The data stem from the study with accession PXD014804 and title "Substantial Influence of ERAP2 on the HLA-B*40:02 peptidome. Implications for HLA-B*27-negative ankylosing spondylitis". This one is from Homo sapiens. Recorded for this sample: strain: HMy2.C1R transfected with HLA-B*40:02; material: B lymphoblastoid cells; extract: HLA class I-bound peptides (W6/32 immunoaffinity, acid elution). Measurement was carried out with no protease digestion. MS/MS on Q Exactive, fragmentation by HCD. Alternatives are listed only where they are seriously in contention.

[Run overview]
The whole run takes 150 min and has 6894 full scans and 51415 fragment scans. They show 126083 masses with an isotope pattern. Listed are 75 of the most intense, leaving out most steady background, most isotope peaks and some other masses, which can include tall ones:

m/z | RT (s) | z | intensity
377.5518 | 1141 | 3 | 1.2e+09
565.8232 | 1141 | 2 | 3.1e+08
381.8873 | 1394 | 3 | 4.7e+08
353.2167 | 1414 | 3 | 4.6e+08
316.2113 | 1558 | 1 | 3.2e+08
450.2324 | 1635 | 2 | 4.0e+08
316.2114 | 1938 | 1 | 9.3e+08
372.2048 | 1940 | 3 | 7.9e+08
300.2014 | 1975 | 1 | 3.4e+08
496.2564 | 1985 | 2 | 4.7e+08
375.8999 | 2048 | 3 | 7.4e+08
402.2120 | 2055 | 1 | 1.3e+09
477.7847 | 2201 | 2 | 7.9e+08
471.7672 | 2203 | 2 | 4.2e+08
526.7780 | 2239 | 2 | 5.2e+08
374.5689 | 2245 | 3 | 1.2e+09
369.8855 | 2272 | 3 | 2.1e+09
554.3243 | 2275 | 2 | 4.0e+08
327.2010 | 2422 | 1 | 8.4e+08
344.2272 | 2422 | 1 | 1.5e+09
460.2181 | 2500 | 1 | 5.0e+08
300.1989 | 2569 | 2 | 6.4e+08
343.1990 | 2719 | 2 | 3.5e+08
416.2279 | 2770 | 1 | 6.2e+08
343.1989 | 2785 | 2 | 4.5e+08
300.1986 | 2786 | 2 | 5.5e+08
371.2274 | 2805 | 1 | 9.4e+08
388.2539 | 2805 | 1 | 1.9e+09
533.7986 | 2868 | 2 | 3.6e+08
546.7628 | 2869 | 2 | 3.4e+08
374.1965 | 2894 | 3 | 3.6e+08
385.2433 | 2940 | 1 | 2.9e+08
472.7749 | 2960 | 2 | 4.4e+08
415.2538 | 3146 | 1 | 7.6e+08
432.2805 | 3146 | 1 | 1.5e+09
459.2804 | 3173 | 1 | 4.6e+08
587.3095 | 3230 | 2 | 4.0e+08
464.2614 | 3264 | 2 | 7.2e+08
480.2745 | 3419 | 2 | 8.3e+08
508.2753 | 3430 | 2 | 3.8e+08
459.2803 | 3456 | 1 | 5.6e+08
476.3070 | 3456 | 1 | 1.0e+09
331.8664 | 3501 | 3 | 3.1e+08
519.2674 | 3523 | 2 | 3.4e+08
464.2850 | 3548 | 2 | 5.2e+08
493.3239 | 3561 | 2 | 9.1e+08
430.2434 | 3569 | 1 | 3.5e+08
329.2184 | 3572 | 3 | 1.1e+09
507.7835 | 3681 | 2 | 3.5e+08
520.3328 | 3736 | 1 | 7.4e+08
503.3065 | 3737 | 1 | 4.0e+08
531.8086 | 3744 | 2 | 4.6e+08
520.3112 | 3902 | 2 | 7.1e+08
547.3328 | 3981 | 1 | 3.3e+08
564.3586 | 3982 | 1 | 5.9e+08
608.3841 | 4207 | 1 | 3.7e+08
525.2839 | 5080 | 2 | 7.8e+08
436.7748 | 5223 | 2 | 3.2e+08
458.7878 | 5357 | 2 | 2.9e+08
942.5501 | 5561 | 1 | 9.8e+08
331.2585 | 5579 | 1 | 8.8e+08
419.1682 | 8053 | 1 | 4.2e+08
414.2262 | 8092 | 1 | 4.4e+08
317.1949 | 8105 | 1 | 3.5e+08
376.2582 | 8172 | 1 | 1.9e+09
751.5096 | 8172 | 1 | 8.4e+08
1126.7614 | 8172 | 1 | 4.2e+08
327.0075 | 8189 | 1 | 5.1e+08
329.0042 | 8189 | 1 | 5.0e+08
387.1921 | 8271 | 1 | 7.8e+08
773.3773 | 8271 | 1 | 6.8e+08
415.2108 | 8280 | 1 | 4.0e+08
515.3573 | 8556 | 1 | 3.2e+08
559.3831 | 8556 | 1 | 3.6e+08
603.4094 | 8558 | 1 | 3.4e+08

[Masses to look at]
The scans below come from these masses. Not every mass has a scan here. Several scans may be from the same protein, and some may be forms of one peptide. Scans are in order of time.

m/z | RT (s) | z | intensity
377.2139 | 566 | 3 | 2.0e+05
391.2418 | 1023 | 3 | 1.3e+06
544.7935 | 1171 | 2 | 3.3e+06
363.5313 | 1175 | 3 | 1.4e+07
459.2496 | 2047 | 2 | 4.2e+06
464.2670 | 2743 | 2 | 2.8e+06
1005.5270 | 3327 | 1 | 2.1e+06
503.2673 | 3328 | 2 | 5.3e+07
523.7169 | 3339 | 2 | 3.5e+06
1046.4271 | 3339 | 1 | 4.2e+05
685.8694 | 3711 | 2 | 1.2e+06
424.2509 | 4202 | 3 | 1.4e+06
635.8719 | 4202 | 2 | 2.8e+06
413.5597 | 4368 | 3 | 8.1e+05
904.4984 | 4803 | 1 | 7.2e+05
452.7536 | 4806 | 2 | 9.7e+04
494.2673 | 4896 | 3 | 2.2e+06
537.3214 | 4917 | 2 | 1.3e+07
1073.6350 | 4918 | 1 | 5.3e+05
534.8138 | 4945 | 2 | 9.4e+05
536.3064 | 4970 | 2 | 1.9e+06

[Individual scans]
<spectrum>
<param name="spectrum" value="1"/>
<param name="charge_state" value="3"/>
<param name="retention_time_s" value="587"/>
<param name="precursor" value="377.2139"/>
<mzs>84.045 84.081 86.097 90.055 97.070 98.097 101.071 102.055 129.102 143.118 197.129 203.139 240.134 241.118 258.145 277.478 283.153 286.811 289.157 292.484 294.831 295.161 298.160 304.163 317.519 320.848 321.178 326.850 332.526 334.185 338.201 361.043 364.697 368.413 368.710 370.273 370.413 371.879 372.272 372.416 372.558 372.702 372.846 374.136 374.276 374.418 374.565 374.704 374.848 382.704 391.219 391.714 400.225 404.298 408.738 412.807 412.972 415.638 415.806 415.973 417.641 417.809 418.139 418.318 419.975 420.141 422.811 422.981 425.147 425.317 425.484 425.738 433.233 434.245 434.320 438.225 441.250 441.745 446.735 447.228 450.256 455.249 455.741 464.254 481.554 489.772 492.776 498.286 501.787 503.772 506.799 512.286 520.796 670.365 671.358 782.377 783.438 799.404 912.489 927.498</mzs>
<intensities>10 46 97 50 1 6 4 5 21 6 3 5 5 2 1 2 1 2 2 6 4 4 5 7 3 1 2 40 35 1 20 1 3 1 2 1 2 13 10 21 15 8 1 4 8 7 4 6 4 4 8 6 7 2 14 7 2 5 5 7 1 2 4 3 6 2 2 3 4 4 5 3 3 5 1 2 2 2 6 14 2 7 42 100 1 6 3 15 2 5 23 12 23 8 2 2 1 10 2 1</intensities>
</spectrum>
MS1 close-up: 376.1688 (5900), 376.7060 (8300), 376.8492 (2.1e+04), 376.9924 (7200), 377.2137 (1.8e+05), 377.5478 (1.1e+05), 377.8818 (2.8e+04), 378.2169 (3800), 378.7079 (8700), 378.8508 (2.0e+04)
Leading candidate: no reliable match

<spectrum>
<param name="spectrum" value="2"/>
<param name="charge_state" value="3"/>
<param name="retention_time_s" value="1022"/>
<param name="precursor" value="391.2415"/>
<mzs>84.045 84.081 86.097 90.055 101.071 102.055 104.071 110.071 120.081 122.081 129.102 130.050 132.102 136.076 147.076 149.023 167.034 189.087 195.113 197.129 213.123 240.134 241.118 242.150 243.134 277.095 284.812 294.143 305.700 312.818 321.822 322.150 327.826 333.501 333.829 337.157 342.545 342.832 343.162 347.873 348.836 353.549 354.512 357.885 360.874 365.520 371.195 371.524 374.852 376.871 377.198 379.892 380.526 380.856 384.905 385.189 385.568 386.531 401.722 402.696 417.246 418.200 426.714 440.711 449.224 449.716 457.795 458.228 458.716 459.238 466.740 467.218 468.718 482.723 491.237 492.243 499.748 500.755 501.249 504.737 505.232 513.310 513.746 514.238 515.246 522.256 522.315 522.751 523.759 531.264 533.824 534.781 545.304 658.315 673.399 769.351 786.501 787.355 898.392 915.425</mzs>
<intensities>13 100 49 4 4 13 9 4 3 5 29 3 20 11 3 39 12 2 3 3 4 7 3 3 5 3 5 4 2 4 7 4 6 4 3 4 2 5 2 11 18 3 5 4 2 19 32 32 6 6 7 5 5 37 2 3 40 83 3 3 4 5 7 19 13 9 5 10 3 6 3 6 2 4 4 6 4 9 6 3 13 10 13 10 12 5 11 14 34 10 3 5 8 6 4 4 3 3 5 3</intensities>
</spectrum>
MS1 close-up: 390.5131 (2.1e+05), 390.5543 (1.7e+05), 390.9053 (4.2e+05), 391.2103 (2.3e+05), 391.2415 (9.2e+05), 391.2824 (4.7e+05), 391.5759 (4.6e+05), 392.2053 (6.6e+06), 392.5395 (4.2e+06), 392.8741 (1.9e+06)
Leading candidate: KEKLKQERL - strong
Assignments: 84.081 immonium K-NH3, 86.097 immonium L/I, 385.568 prec-NH3 3+, 132.102 y1, 84.045 immonium E-H2O, 102.055 immonium E, 522.315 y8 2+, 513.310 y8-H2O 2+, 545.304 y4, 240.134 b2-H2O, 457.795 y7 2+, 417.246 y3, 101.071 immonium Q, 673.399 y5, 241.118 b2-NH3, 305.700 b5-NH3 2+

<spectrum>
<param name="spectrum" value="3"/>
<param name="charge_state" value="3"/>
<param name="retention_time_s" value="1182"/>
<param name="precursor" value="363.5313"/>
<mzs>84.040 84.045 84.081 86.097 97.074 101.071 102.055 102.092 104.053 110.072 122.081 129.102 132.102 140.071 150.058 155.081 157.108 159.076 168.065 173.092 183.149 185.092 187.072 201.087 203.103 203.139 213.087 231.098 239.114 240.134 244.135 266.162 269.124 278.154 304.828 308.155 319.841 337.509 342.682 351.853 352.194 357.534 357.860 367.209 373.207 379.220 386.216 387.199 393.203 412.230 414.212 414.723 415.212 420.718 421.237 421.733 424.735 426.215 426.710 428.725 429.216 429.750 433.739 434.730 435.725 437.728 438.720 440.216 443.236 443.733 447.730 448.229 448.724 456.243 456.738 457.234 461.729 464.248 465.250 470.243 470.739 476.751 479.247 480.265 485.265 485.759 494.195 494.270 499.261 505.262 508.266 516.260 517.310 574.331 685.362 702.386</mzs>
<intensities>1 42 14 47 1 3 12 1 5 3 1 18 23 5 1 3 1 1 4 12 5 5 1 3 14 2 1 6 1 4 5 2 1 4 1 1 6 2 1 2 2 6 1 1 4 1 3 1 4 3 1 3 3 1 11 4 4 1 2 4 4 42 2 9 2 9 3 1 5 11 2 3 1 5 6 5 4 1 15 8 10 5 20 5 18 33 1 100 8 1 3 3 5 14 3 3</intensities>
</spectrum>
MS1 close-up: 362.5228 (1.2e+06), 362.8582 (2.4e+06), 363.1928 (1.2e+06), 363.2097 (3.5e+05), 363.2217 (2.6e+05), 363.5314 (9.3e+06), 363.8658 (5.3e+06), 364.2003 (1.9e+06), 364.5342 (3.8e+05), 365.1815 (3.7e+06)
Leading candidate: TERQGGRTAL - very strong
Assignments: 494.270 y9 2+, 86.097 immonium L/I, 429.750 y8 2+, 84.045 immonium E-H2O, 485.759 y9-NH3 2+, 132.102 y1, 479.247 b9 2+, 485.265 y9-H2O 2+, 203.103 a2, 574.331 y6, 173.092 TA internal, 102.055 immonium E, 421.237 y8-NH3 2+, 443.733 b8 2+, 470.739 b9-NH3 2+, 470.243 b9-H2O 2+, 231.098 b2, 517.310 y5, 393.203 b7 2+, 702.386 y7, 386.216 GRTA internal, 101.071 immonium Q, 155.081 TA-H2O internal, 685.362 y7-NH3, 203.139 y2, 414.212 ERQ internal, 213.087 b2-H2O, 357.860 prec-NH3 3+, 387.199 b3

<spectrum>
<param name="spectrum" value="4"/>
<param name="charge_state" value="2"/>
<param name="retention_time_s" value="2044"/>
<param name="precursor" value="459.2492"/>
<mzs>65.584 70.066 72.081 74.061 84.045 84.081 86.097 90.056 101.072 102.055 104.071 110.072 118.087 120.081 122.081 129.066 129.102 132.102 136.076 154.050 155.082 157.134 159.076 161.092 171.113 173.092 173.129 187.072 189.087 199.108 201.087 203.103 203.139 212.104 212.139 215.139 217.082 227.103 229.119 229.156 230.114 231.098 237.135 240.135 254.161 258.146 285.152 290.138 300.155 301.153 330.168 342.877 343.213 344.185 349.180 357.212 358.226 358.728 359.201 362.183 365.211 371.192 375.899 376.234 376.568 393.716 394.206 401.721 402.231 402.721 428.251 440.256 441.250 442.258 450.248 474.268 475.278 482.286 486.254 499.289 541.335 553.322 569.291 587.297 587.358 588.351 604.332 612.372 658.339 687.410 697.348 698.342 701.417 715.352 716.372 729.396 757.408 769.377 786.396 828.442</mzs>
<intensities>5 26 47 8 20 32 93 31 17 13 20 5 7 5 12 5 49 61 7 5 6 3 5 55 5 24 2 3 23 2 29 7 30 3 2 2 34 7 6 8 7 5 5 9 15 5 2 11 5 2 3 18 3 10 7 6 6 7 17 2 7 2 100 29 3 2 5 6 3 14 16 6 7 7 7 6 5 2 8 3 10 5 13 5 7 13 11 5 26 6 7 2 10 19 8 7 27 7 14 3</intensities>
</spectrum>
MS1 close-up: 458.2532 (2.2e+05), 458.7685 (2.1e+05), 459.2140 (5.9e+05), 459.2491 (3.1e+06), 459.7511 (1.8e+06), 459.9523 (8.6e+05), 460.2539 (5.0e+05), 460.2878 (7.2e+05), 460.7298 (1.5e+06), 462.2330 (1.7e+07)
Leading candidate: KEVETQAL - very strong
Assignments: 86.097 immonium L/I, 132.102 y1, 72.081 immonium V, 84.081 immonium K-NH3, 203.139 y2, 84.045 immonium E-H2O, 715.352 b6, 101.072 immonium Q, 786.396 b7, 569.291 b5-H2O, 102.055 immonium E, 240.135 b2-H2O, 486.254 b4, 74.061 immonium T, 697.348 b6-H2O, 450.248 prec-H2O 2+, 769.377 b7-NH3, 349.180 b6-H2O 2+, 357.212 b3, 258.146 b2, 587.297 b5, 330.168 VET internal, 285.152 b5-H2O 2+, 698.342 b6-NH3

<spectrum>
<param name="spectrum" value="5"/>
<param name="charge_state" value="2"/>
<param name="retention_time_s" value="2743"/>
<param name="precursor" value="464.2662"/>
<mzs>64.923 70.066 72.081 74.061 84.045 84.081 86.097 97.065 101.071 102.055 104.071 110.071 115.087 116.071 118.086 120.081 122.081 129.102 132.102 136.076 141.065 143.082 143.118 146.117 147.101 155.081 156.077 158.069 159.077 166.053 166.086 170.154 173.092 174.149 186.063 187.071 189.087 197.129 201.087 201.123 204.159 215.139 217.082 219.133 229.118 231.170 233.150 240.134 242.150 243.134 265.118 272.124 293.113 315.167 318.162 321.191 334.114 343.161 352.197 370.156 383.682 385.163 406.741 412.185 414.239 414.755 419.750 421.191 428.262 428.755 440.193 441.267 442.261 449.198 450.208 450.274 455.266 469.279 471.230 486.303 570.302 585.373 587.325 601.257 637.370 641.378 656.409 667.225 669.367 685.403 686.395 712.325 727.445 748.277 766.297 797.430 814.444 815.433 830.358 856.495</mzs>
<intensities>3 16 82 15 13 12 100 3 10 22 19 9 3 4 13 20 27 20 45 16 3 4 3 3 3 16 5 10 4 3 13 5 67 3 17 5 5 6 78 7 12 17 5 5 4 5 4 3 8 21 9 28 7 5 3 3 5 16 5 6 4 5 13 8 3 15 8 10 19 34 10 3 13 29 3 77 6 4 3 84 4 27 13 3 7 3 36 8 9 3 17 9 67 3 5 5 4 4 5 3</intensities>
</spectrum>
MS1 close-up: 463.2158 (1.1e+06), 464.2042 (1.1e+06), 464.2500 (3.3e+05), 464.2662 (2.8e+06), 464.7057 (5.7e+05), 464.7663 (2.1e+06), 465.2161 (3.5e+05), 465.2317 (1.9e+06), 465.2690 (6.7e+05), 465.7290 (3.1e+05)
Leading candidate: AEAAVPRTI - very strong
Assignments: 86.097 immonium L/I, 486.303 y4, 72.081 immonium V, 201.087 b2, 173.092 a2, 727.445 y7, 132.102 y1, 656.409 y6, 272.124 b3, 585.373 y5, 102.055 immonium E, 215.139 y2-H2O, 343.161 b4, 70.066 immonium P, 74.061 immonium T, 84.045 immonium E-H2O, 242.150 AAV internal, 197.129 VP internal, 455.266 prec-H2O 2+, 315.167 a4, 143.082 AA internal, 233.150 y2, 469.279 y4-NH3, 115.087 AA-CO internal, 856.495 y8

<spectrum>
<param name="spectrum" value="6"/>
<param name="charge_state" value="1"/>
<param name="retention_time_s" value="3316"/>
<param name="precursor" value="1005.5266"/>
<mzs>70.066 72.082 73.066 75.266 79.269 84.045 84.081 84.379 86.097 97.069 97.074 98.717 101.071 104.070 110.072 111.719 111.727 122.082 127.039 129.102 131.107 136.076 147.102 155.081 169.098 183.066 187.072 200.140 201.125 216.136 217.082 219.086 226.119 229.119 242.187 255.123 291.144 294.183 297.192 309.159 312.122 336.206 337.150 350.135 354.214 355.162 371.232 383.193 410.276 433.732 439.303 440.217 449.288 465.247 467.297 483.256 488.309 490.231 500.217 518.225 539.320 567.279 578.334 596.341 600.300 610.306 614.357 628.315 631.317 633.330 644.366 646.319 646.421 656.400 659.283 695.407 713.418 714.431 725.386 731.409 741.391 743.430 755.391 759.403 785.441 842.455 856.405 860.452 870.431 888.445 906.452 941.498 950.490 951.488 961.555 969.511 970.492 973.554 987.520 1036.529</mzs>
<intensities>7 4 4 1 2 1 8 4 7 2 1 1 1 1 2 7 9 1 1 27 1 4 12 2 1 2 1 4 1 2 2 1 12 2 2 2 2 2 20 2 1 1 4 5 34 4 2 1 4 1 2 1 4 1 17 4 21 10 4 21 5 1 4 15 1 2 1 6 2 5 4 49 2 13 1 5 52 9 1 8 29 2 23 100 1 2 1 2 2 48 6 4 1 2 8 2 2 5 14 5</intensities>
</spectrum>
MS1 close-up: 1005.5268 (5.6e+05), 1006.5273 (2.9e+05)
Leading candidate: YEGPAKIEV - very strong
Assignments: 759.403 b7, 713.418 y7, 646.319 b6, 888.445 b8, 354.214 GPAK internal, 741.391 b7-H2O, 488.309 y4, 518.225 b5, 297.192 PAK internal, 987.520 prec-H2O, 656.400 y6, 226.119 GPA internal, 490.231 a5, 84.081 immonium K-NH3, 731.409 a7, 86.097 immonium L/I, 70.066 immonium P, 628.315 b6-H2O, 695.407 y7-H2O, 539.320 PAKIE internal, 350.135 b3, 200.140 AK internal, 136.076 immonium Y, 500.217 b5-H2O, 410.276 PAKI internal, 72.082 immonium V, 355.162 EGPA internal, 842.455 y8, 860.452 a8, 242.187 KI internal, 870.431 b8-H2O, 155.081 GP internal, 229.119 y2-H2O, 187.072 EG internal, 84.045 immonium E-H2O, 169.098 PA internal

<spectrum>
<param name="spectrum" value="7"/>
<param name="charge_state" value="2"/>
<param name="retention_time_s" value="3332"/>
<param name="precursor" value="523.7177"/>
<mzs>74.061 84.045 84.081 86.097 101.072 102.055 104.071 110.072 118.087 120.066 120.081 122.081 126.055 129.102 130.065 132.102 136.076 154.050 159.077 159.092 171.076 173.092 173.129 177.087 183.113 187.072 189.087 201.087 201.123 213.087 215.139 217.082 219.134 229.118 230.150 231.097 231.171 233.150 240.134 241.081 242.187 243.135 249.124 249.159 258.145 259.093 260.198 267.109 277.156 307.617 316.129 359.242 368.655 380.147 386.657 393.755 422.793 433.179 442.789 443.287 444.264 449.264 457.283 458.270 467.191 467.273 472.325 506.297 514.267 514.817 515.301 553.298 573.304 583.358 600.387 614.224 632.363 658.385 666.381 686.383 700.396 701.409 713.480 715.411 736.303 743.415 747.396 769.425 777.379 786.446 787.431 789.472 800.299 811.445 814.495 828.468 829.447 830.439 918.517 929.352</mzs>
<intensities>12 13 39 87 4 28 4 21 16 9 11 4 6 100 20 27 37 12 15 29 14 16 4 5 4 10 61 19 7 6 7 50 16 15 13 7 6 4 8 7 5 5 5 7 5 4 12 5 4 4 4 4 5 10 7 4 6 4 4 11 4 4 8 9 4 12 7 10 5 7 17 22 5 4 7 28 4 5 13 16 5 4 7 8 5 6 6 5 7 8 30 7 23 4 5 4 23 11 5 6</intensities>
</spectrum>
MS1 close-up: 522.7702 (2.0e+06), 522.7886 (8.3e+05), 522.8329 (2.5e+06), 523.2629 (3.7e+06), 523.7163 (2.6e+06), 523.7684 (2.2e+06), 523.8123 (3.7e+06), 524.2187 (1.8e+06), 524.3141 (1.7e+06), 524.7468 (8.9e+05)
Leading candidate: HEAEM[Oxidation]WEV - strong
Assignments: 159.092 immonium W, 614.224 b5, 102.055 immonium E, 800.299 b6, 110.072 immonium H, 118.087 y1, 229.118 y2-H2O, 84.045 immonium E-H2O, 929.352 b7, 736.303 b6-CH4SO, 267.109 b2, 467.191 b4, 307.617 b5 2+

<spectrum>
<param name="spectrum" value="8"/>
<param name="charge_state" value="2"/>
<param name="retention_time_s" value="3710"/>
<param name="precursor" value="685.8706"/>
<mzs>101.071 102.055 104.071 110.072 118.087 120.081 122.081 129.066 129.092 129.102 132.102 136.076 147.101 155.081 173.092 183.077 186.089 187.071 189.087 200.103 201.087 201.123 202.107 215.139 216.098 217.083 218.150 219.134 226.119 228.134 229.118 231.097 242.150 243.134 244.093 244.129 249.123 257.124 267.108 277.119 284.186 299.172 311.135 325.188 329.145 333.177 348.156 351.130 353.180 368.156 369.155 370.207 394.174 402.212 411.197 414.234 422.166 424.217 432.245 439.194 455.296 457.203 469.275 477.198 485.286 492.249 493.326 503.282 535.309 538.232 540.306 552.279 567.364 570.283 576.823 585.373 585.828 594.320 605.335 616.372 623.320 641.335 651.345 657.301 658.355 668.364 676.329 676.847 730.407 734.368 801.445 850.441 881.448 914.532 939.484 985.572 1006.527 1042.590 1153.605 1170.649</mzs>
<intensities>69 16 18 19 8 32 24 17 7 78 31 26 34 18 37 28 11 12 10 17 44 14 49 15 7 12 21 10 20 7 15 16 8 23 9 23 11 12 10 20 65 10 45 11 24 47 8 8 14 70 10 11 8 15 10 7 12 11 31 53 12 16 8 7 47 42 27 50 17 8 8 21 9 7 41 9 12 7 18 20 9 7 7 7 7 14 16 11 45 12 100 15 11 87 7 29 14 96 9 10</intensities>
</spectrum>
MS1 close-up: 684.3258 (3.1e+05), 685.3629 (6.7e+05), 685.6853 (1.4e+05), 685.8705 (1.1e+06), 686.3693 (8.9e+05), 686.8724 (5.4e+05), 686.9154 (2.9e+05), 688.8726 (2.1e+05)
Leading candidate: EAQGALANIAVDKA - very strong
Assignments: 801.445 y8, 1042.590 y11, 914.532 y9, 368.156 b4-H2O, 101.071 immonium Q, 439.194 b5-H2O, 503.282 y5, 333.177 y3, 730.407 y7, 311.135 b3-H2O, 201.087 b2, 576.823 y12-H2O 2+, 173.092 a2, 432.245 y4, 985.572 y10, 183.077 b2-H2O, 329.145 b3, 244.129 DK internal, 218.150 y2, 552.279 b6-H2O, 616.372 y6, 200.103 AQ internal, 129.066 GA internal, 102.055 a1, 457.203 b5, 850.441 b9-H2O, 201.123 y2-NH3, 257.124 AQG internal, 585.828 y12 2+, 370.207 QGAL internal, 186.089 QG internal, 299.172 LAN internal, 1170.649 y12, 623.320 b7-H2O, 242.150 GAL internal, 228.134 NI internal, 939.484 b10, 414.234 y4-H2O, 570.283 b6

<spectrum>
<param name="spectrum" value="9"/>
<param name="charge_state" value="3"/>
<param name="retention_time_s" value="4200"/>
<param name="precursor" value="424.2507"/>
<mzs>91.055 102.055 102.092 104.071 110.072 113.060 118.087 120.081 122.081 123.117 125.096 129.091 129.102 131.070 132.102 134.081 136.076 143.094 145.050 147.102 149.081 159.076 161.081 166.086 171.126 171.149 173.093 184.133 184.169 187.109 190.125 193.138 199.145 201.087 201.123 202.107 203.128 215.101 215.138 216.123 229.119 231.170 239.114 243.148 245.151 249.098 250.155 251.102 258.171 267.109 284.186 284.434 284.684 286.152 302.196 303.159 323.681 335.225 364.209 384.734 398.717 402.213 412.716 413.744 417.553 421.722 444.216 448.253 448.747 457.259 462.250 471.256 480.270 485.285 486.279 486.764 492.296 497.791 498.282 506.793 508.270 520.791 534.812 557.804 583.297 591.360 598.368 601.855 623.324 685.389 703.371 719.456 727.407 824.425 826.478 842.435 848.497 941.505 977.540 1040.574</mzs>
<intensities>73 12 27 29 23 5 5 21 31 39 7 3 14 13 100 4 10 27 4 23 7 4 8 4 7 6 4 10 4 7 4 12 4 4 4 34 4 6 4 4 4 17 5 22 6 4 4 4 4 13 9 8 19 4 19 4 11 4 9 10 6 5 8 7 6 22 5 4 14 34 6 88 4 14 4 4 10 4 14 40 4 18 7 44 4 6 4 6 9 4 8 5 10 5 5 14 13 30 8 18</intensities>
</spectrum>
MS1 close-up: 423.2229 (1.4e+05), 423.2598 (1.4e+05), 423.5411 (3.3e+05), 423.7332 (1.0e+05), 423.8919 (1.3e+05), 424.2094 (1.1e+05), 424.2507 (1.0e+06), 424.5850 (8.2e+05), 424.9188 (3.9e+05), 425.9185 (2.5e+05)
Leading candidate: REKALEDVVVL - very strong
Assignments: 132.102 y1, 471.256 b8 2+, 941.505 b8, 421.722 b7 2+, 243.148 b4 2+, 520.791 b9 2+, 1040.574 b9, 231.170 y2, 842.435 b7, 485.285 b4, 102.055 immonium E, 727.407 b6, 364.209 b6 2+, 412.716 b7-H2O 2+, 462.250 b8-H2O 2+, 824.425 b7-H2O, 598.368 b5, 286.152 b2

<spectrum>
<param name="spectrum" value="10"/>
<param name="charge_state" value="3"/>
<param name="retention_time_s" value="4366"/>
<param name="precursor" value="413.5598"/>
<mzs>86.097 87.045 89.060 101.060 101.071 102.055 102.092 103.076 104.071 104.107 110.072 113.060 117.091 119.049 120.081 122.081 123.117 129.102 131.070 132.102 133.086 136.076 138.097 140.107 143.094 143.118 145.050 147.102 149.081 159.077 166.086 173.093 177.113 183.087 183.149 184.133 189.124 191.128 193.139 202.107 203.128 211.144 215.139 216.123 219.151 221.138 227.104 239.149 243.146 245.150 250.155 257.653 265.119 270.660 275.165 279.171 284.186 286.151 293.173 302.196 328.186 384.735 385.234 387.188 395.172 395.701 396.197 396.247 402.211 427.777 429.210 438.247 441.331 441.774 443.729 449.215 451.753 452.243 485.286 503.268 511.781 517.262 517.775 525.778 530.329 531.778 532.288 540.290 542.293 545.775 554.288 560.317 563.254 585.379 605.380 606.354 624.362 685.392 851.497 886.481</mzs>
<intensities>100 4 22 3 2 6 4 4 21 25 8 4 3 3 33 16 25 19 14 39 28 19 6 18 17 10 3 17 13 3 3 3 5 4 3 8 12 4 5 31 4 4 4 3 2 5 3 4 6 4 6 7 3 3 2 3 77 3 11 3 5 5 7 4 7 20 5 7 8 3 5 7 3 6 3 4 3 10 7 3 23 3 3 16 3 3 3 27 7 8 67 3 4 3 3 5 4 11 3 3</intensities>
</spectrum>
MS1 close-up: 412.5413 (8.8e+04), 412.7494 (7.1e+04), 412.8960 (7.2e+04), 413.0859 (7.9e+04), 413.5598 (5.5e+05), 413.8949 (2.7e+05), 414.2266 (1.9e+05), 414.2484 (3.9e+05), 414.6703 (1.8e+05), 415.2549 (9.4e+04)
Leading candidate: REYNARLFGL - very strong
Assignments: 86.097 immonium L/I, 554.288 b9 2+, 132.102 y1, 120.081 immonium F, 395.701 b6 2+, 136.076 immonium Y, 525.778 b8 2+, 189.124 y2, 452.243 b7 2+, 545.775 b9-NH3 2+, 102.055 immonium E, 449.215 b3, 563.254 b4, 387.188 b6-NH3 2+, 286.151 b2, 443.729 b7-NH3 2+, 605.380 y5, 517.262 b8-NH3 2+

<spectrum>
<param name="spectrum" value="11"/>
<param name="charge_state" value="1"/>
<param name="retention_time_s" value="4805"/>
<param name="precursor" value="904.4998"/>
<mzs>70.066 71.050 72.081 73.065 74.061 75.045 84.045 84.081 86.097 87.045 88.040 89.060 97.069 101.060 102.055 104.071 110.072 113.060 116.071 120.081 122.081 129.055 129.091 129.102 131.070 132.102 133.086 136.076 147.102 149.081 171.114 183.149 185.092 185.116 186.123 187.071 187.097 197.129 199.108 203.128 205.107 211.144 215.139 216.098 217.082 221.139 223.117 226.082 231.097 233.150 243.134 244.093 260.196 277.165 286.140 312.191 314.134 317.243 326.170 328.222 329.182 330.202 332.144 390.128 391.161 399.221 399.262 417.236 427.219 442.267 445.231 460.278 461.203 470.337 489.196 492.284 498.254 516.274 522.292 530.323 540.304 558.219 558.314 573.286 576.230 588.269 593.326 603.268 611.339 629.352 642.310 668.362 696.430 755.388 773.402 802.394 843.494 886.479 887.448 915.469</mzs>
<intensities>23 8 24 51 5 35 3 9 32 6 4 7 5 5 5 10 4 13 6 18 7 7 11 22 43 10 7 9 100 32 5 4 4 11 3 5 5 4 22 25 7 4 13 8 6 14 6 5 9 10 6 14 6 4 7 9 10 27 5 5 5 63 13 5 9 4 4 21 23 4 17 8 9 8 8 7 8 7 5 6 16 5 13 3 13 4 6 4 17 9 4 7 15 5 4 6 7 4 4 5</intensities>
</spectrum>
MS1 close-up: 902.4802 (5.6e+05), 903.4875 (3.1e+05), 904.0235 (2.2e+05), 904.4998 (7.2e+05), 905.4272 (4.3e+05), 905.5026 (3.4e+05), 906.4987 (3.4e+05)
Leading candidate: TETLLAGSL - very strong
Assignments: 86.097 immonium L/I, 427.219 b4-H2O, 417.236 a4, 611.339 b6-H2O, 445.231 b4, 540.304 b5-H2O, 332.144 b3, 558.314 b5, 132.102 y1, 629.352 b6, 231.097 b2, 460.278 y5, 668.362 b7-H2O, 755.388 b8-H2O, 102.055 immonium E, 329.182 y4-H2O, 74.061 a1, 886.479 prec-H2O, 442.267 y5-H2O, 773.402 b8, 84.045 immonium E-H2O

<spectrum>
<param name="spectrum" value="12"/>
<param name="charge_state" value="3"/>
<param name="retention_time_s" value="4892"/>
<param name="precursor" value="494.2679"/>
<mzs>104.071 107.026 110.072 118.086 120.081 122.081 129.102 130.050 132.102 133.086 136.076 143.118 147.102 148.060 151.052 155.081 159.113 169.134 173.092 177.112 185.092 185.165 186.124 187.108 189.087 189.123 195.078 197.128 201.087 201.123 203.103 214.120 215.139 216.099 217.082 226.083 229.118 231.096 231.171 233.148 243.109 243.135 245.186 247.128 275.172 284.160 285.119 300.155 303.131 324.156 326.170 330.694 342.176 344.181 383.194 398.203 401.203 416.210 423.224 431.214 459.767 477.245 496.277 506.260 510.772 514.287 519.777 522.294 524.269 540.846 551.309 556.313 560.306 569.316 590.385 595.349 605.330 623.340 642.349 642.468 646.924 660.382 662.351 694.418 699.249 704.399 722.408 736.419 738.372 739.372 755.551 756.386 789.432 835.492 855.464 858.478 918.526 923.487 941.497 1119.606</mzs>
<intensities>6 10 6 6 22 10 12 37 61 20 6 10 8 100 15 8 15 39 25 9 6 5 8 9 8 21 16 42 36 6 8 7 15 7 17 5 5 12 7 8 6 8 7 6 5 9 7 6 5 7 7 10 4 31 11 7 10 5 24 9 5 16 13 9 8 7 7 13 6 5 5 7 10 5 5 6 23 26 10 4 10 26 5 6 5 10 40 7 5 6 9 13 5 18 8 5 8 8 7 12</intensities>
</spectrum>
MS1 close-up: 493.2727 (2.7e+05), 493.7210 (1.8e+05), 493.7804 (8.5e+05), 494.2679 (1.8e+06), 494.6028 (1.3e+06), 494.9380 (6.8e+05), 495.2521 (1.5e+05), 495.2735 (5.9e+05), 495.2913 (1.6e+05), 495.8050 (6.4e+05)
Leading candidate: VPPEVTVLTNSPVE - very strong
Assignments: 148.060 y1, 197.128 b2, 722.408 b7, 169.134 a2, 130.050 y1-H2O, 344.181 y3, 623.340 b6, 423.224 b4, 605.330 b6-H2O, 835.492 b8, 522.294 b5, 1119.606 b11-H2O, 704.399 b7-H2O, 431.214 y4, 284.160 SPV internal, 918.526 b9-H2O, 941.497 y9-H2O, 285.119 TNS-H2O internal, 398.203 NSPV internal, 324.156 PPE internal, 326.170 y3-H2O, 524.269 PPEVT internal, 247.128 y2, 694.418 a7, 595.349 a6, 229.118 y2-H2O, 303.131 TNS internal

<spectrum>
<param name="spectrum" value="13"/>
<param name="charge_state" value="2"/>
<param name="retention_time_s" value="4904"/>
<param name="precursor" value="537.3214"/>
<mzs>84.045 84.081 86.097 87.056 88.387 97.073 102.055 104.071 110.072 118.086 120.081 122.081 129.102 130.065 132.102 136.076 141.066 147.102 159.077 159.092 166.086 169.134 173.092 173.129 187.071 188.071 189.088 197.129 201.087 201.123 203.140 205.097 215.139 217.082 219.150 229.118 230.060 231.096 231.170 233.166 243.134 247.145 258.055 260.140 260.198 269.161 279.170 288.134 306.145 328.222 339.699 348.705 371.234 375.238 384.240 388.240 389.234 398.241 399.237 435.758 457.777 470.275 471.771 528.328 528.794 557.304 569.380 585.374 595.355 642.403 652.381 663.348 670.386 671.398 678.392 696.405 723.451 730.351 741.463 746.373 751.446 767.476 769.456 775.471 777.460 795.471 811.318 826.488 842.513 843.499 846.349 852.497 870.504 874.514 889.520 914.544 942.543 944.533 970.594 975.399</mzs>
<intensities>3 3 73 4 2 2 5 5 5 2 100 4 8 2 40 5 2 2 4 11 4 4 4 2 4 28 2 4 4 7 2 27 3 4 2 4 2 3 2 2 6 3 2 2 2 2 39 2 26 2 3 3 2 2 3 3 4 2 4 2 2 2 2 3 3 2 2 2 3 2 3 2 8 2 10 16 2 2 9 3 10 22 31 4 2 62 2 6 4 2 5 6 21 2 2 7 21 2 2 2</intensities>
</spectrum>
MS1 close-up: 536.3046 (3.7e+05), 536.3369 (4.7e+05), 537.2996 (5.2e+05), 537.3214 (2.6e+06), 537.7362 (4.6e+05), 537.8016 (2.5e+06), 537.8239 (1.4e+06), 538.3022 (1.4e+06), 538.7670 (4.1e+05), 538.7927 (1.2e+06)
Leading candidate: IERPVTVFL - very strong
Assignments: 120.081 immonium F, 86.097 immonium L/I, 795.471 b7, 132.102 y1, 279.170 y2, 767.476 a7, 942.543 b8, 696.405 b6, 678.392 b6-H2O, 201.123 VT internal, 914.544 a8, 243.134 b2, 102.055 immonium E, 169.134 PV-CO internal, 389.234 b7-H2O 2+, 197.129 PV internal, 399.237 b3, 215.139 a2, 339.699 b6-H2O 2+, 595.355 b5, 84.045 immonium E-H2O, 348.705 b6 2+, 247.145 VF internal, 219.150 VF-CO internal, 398.241 b7 2+, 173.129 VT-CO internal, 471.771 b8 2+, 777.460 b7-H2O

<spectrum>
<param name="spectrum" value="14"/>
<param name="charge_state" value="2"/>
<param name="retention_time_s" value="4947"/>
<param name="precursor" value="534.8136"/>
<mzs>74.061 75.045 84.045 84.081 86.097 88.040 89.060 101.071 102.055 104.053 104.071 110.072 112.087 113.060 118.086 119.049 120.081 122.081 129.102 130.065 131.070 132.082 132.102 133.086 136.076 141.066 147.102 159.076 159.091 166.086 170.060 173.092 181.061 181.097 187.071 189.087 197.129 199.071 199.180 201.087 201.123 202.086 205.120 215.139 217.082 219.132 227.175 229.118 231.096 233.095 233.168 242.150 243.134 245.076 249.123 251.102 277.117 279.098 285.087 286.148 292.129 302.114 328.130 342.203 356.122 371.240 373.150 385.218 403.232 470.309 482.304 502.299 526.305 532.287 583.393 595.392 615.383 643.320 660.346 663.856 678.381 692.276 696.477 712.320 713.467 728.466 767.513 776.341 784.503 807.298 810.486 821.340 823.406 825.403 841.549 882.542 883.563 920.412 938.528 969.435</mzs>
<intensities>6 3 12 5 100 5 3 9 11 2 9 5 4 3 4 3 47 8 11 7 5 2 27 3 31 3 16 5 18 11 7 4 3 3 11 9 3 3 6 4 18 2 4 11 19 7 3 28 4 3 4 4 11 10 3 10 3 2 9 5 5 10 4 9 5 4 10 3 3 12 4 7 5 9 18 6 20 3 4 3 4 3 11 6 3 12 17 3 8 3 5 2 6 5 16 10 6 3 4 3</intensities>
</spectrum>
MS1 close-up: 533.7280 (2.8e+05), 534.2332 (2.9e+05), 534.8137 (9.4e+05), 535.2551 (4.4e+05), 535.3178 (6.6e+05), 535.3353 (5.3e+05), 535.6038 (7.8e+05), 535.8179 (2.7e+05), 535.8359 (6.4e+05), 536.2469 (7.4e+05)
Leading candidate: WDALIVRPV - very strong
Assignments: 86.097 immonium L/I, 583.393 y5, 159.091 immonium W, 767.513 y7, 470.309 y4, 215.139 y2, 696.477 y6, 302.114 b2, 882.542 y8, 373.150 b3, 526.305 prec-NH3 2+, 88.040 immonium D, 118.086 y1, 371.240 y3, 112.087 immonium R-NH3, 197.129 y2-H2O

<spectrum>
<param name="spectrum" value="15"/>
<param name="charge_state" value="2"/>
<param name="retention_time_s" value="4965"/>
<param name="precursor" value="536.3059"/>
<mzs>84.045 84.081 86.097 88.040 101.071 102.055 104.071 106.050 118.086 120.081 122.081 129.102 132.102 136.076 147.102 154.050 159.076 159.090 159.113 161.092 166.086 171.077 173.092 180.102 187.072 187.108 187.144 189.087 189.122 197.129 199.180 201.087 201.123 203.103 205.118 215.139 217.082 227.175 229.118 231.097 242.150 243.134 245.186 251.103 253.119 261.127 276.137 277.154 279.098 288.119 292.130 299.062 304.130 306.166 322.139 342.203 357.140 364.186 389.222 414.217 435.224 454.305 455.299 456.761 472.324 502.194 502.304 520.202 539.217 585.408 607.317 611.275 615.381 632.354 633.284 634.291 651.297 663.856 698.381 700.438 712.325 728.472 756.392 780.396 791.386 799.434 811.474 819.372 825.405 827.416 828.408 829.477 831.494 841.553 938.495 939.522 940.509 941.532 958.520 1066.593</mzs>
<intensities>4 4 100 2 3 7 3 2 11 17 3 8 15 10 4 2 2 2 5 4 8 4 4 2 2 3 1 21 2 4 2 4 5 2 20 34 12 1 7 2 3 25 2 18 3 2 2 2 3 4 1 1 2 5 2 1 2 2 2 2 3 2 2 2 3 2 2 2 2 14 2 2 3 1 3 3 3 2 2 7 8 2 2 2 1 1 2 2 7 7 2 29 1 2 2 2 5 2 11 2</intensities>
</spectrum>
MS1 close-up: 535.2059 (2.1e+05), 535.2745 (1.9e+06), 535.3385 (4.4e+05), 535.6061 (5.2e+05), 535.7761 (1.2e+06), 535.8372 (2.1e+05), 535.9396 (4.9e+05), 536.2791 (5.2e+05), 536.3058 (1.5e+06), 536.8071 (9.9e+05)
Leading candidate: LEEDIRAIL - very strong
Assignments: 86.097 immonium L/I, 215.139 a2, 829.477 y7, 243.134 b2, 132.102 y1, 585.408 y5, 958.520 y8, 102.055 immonium E, 700.438 y6, 940.509 b8, 84.045 immonium E-H2O, 472.324 y4, 811.474 y7-H2O, 414.217 b7 2+, 88.040 immonium D, 245.186 y2, 455.299 y4-NH3, 756.392 b6, 227.175 y2-H2O
Likely interfering peptide: VELIIVREV (2+), giving 118.086 y1, 229.118 b2, 342.203 b3, 615.381 y5, 728.472 y6, 841.553 y7

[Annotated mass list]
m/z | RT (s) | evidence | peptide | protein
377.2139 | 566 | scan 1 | unknown | -
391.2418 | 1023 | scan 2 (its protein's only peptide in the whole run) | KEKLKQERL | RRP15 (rests on one peptide)
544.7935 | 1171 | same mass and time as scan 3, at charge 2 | TERQGGRTAL | NFKB2
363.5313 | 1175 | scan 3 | TERQGGRTAL | NFKB2
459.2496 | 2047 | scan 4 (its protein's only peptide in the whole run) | KEVETQAL | NOP9 (rests on one peptide)
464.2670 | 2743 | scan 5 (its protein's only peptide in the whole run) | AEAAVPRTI | NCKIPSD (rests on one peptide)
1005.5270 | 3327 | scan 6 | YEGPAKIEV | NFKB2
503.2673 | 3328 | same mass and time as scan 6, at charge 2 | YEGPAKIEV | NFKB2
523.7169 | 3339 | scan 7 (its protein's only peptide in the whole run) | HEAEM[Oxidation]WEV | NUP43 (rests on one peptide)
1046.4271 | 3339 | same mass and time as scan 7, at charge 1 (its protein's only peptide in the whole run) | HEAEM[Oxidation]WEV | NUP43 (rests on one peptide)
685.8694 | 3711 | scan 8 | EAQGALANIAVDKA | HLA-DRA
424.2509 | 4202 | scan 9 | REKALEDVVVL | DENND1C
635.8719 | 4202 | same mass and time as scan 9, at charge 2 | REKALEDVVVL | DENND1C
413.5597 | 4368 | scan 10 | REYNARLFGL | NFKB2
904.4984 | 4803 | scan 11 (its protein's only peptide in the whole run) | TETLLAGSL | GTF2H3 (rests on one peptide)
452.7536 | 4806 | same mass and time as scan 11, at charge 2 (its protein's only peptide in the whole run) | TETLLAGSL | GTF2H3 (rests on one peptide)
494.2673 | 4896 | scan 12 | VPPEVTVLTNSPVE | HLA-DRA
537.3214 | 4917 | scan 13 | IERPVTVFL | NFKB2
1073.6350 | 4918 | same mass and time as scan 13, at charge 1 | IERPVTVFL | NFKB2
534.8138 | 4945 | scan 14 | WDALIVRPV | ADPGK
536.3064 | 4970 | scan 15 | LEEDIRAIL | SPATA2

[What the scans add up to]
- Scans 3, 6, 10 and 13: 4 peptides of Nuclear factor NF-kappa-B p100 subunit (NFKB2, Q00653). These scans cover residues 85-93, 299-307, 444-453 and 629-638 of its 900 residues.
- Scans 8 and 12: 2 peptides of HLA class II histocompatibility antigen, DR alpha chain (HLA-DRA, P01903). These scans cover residues 80-93 and 110-123 of its 254 residues.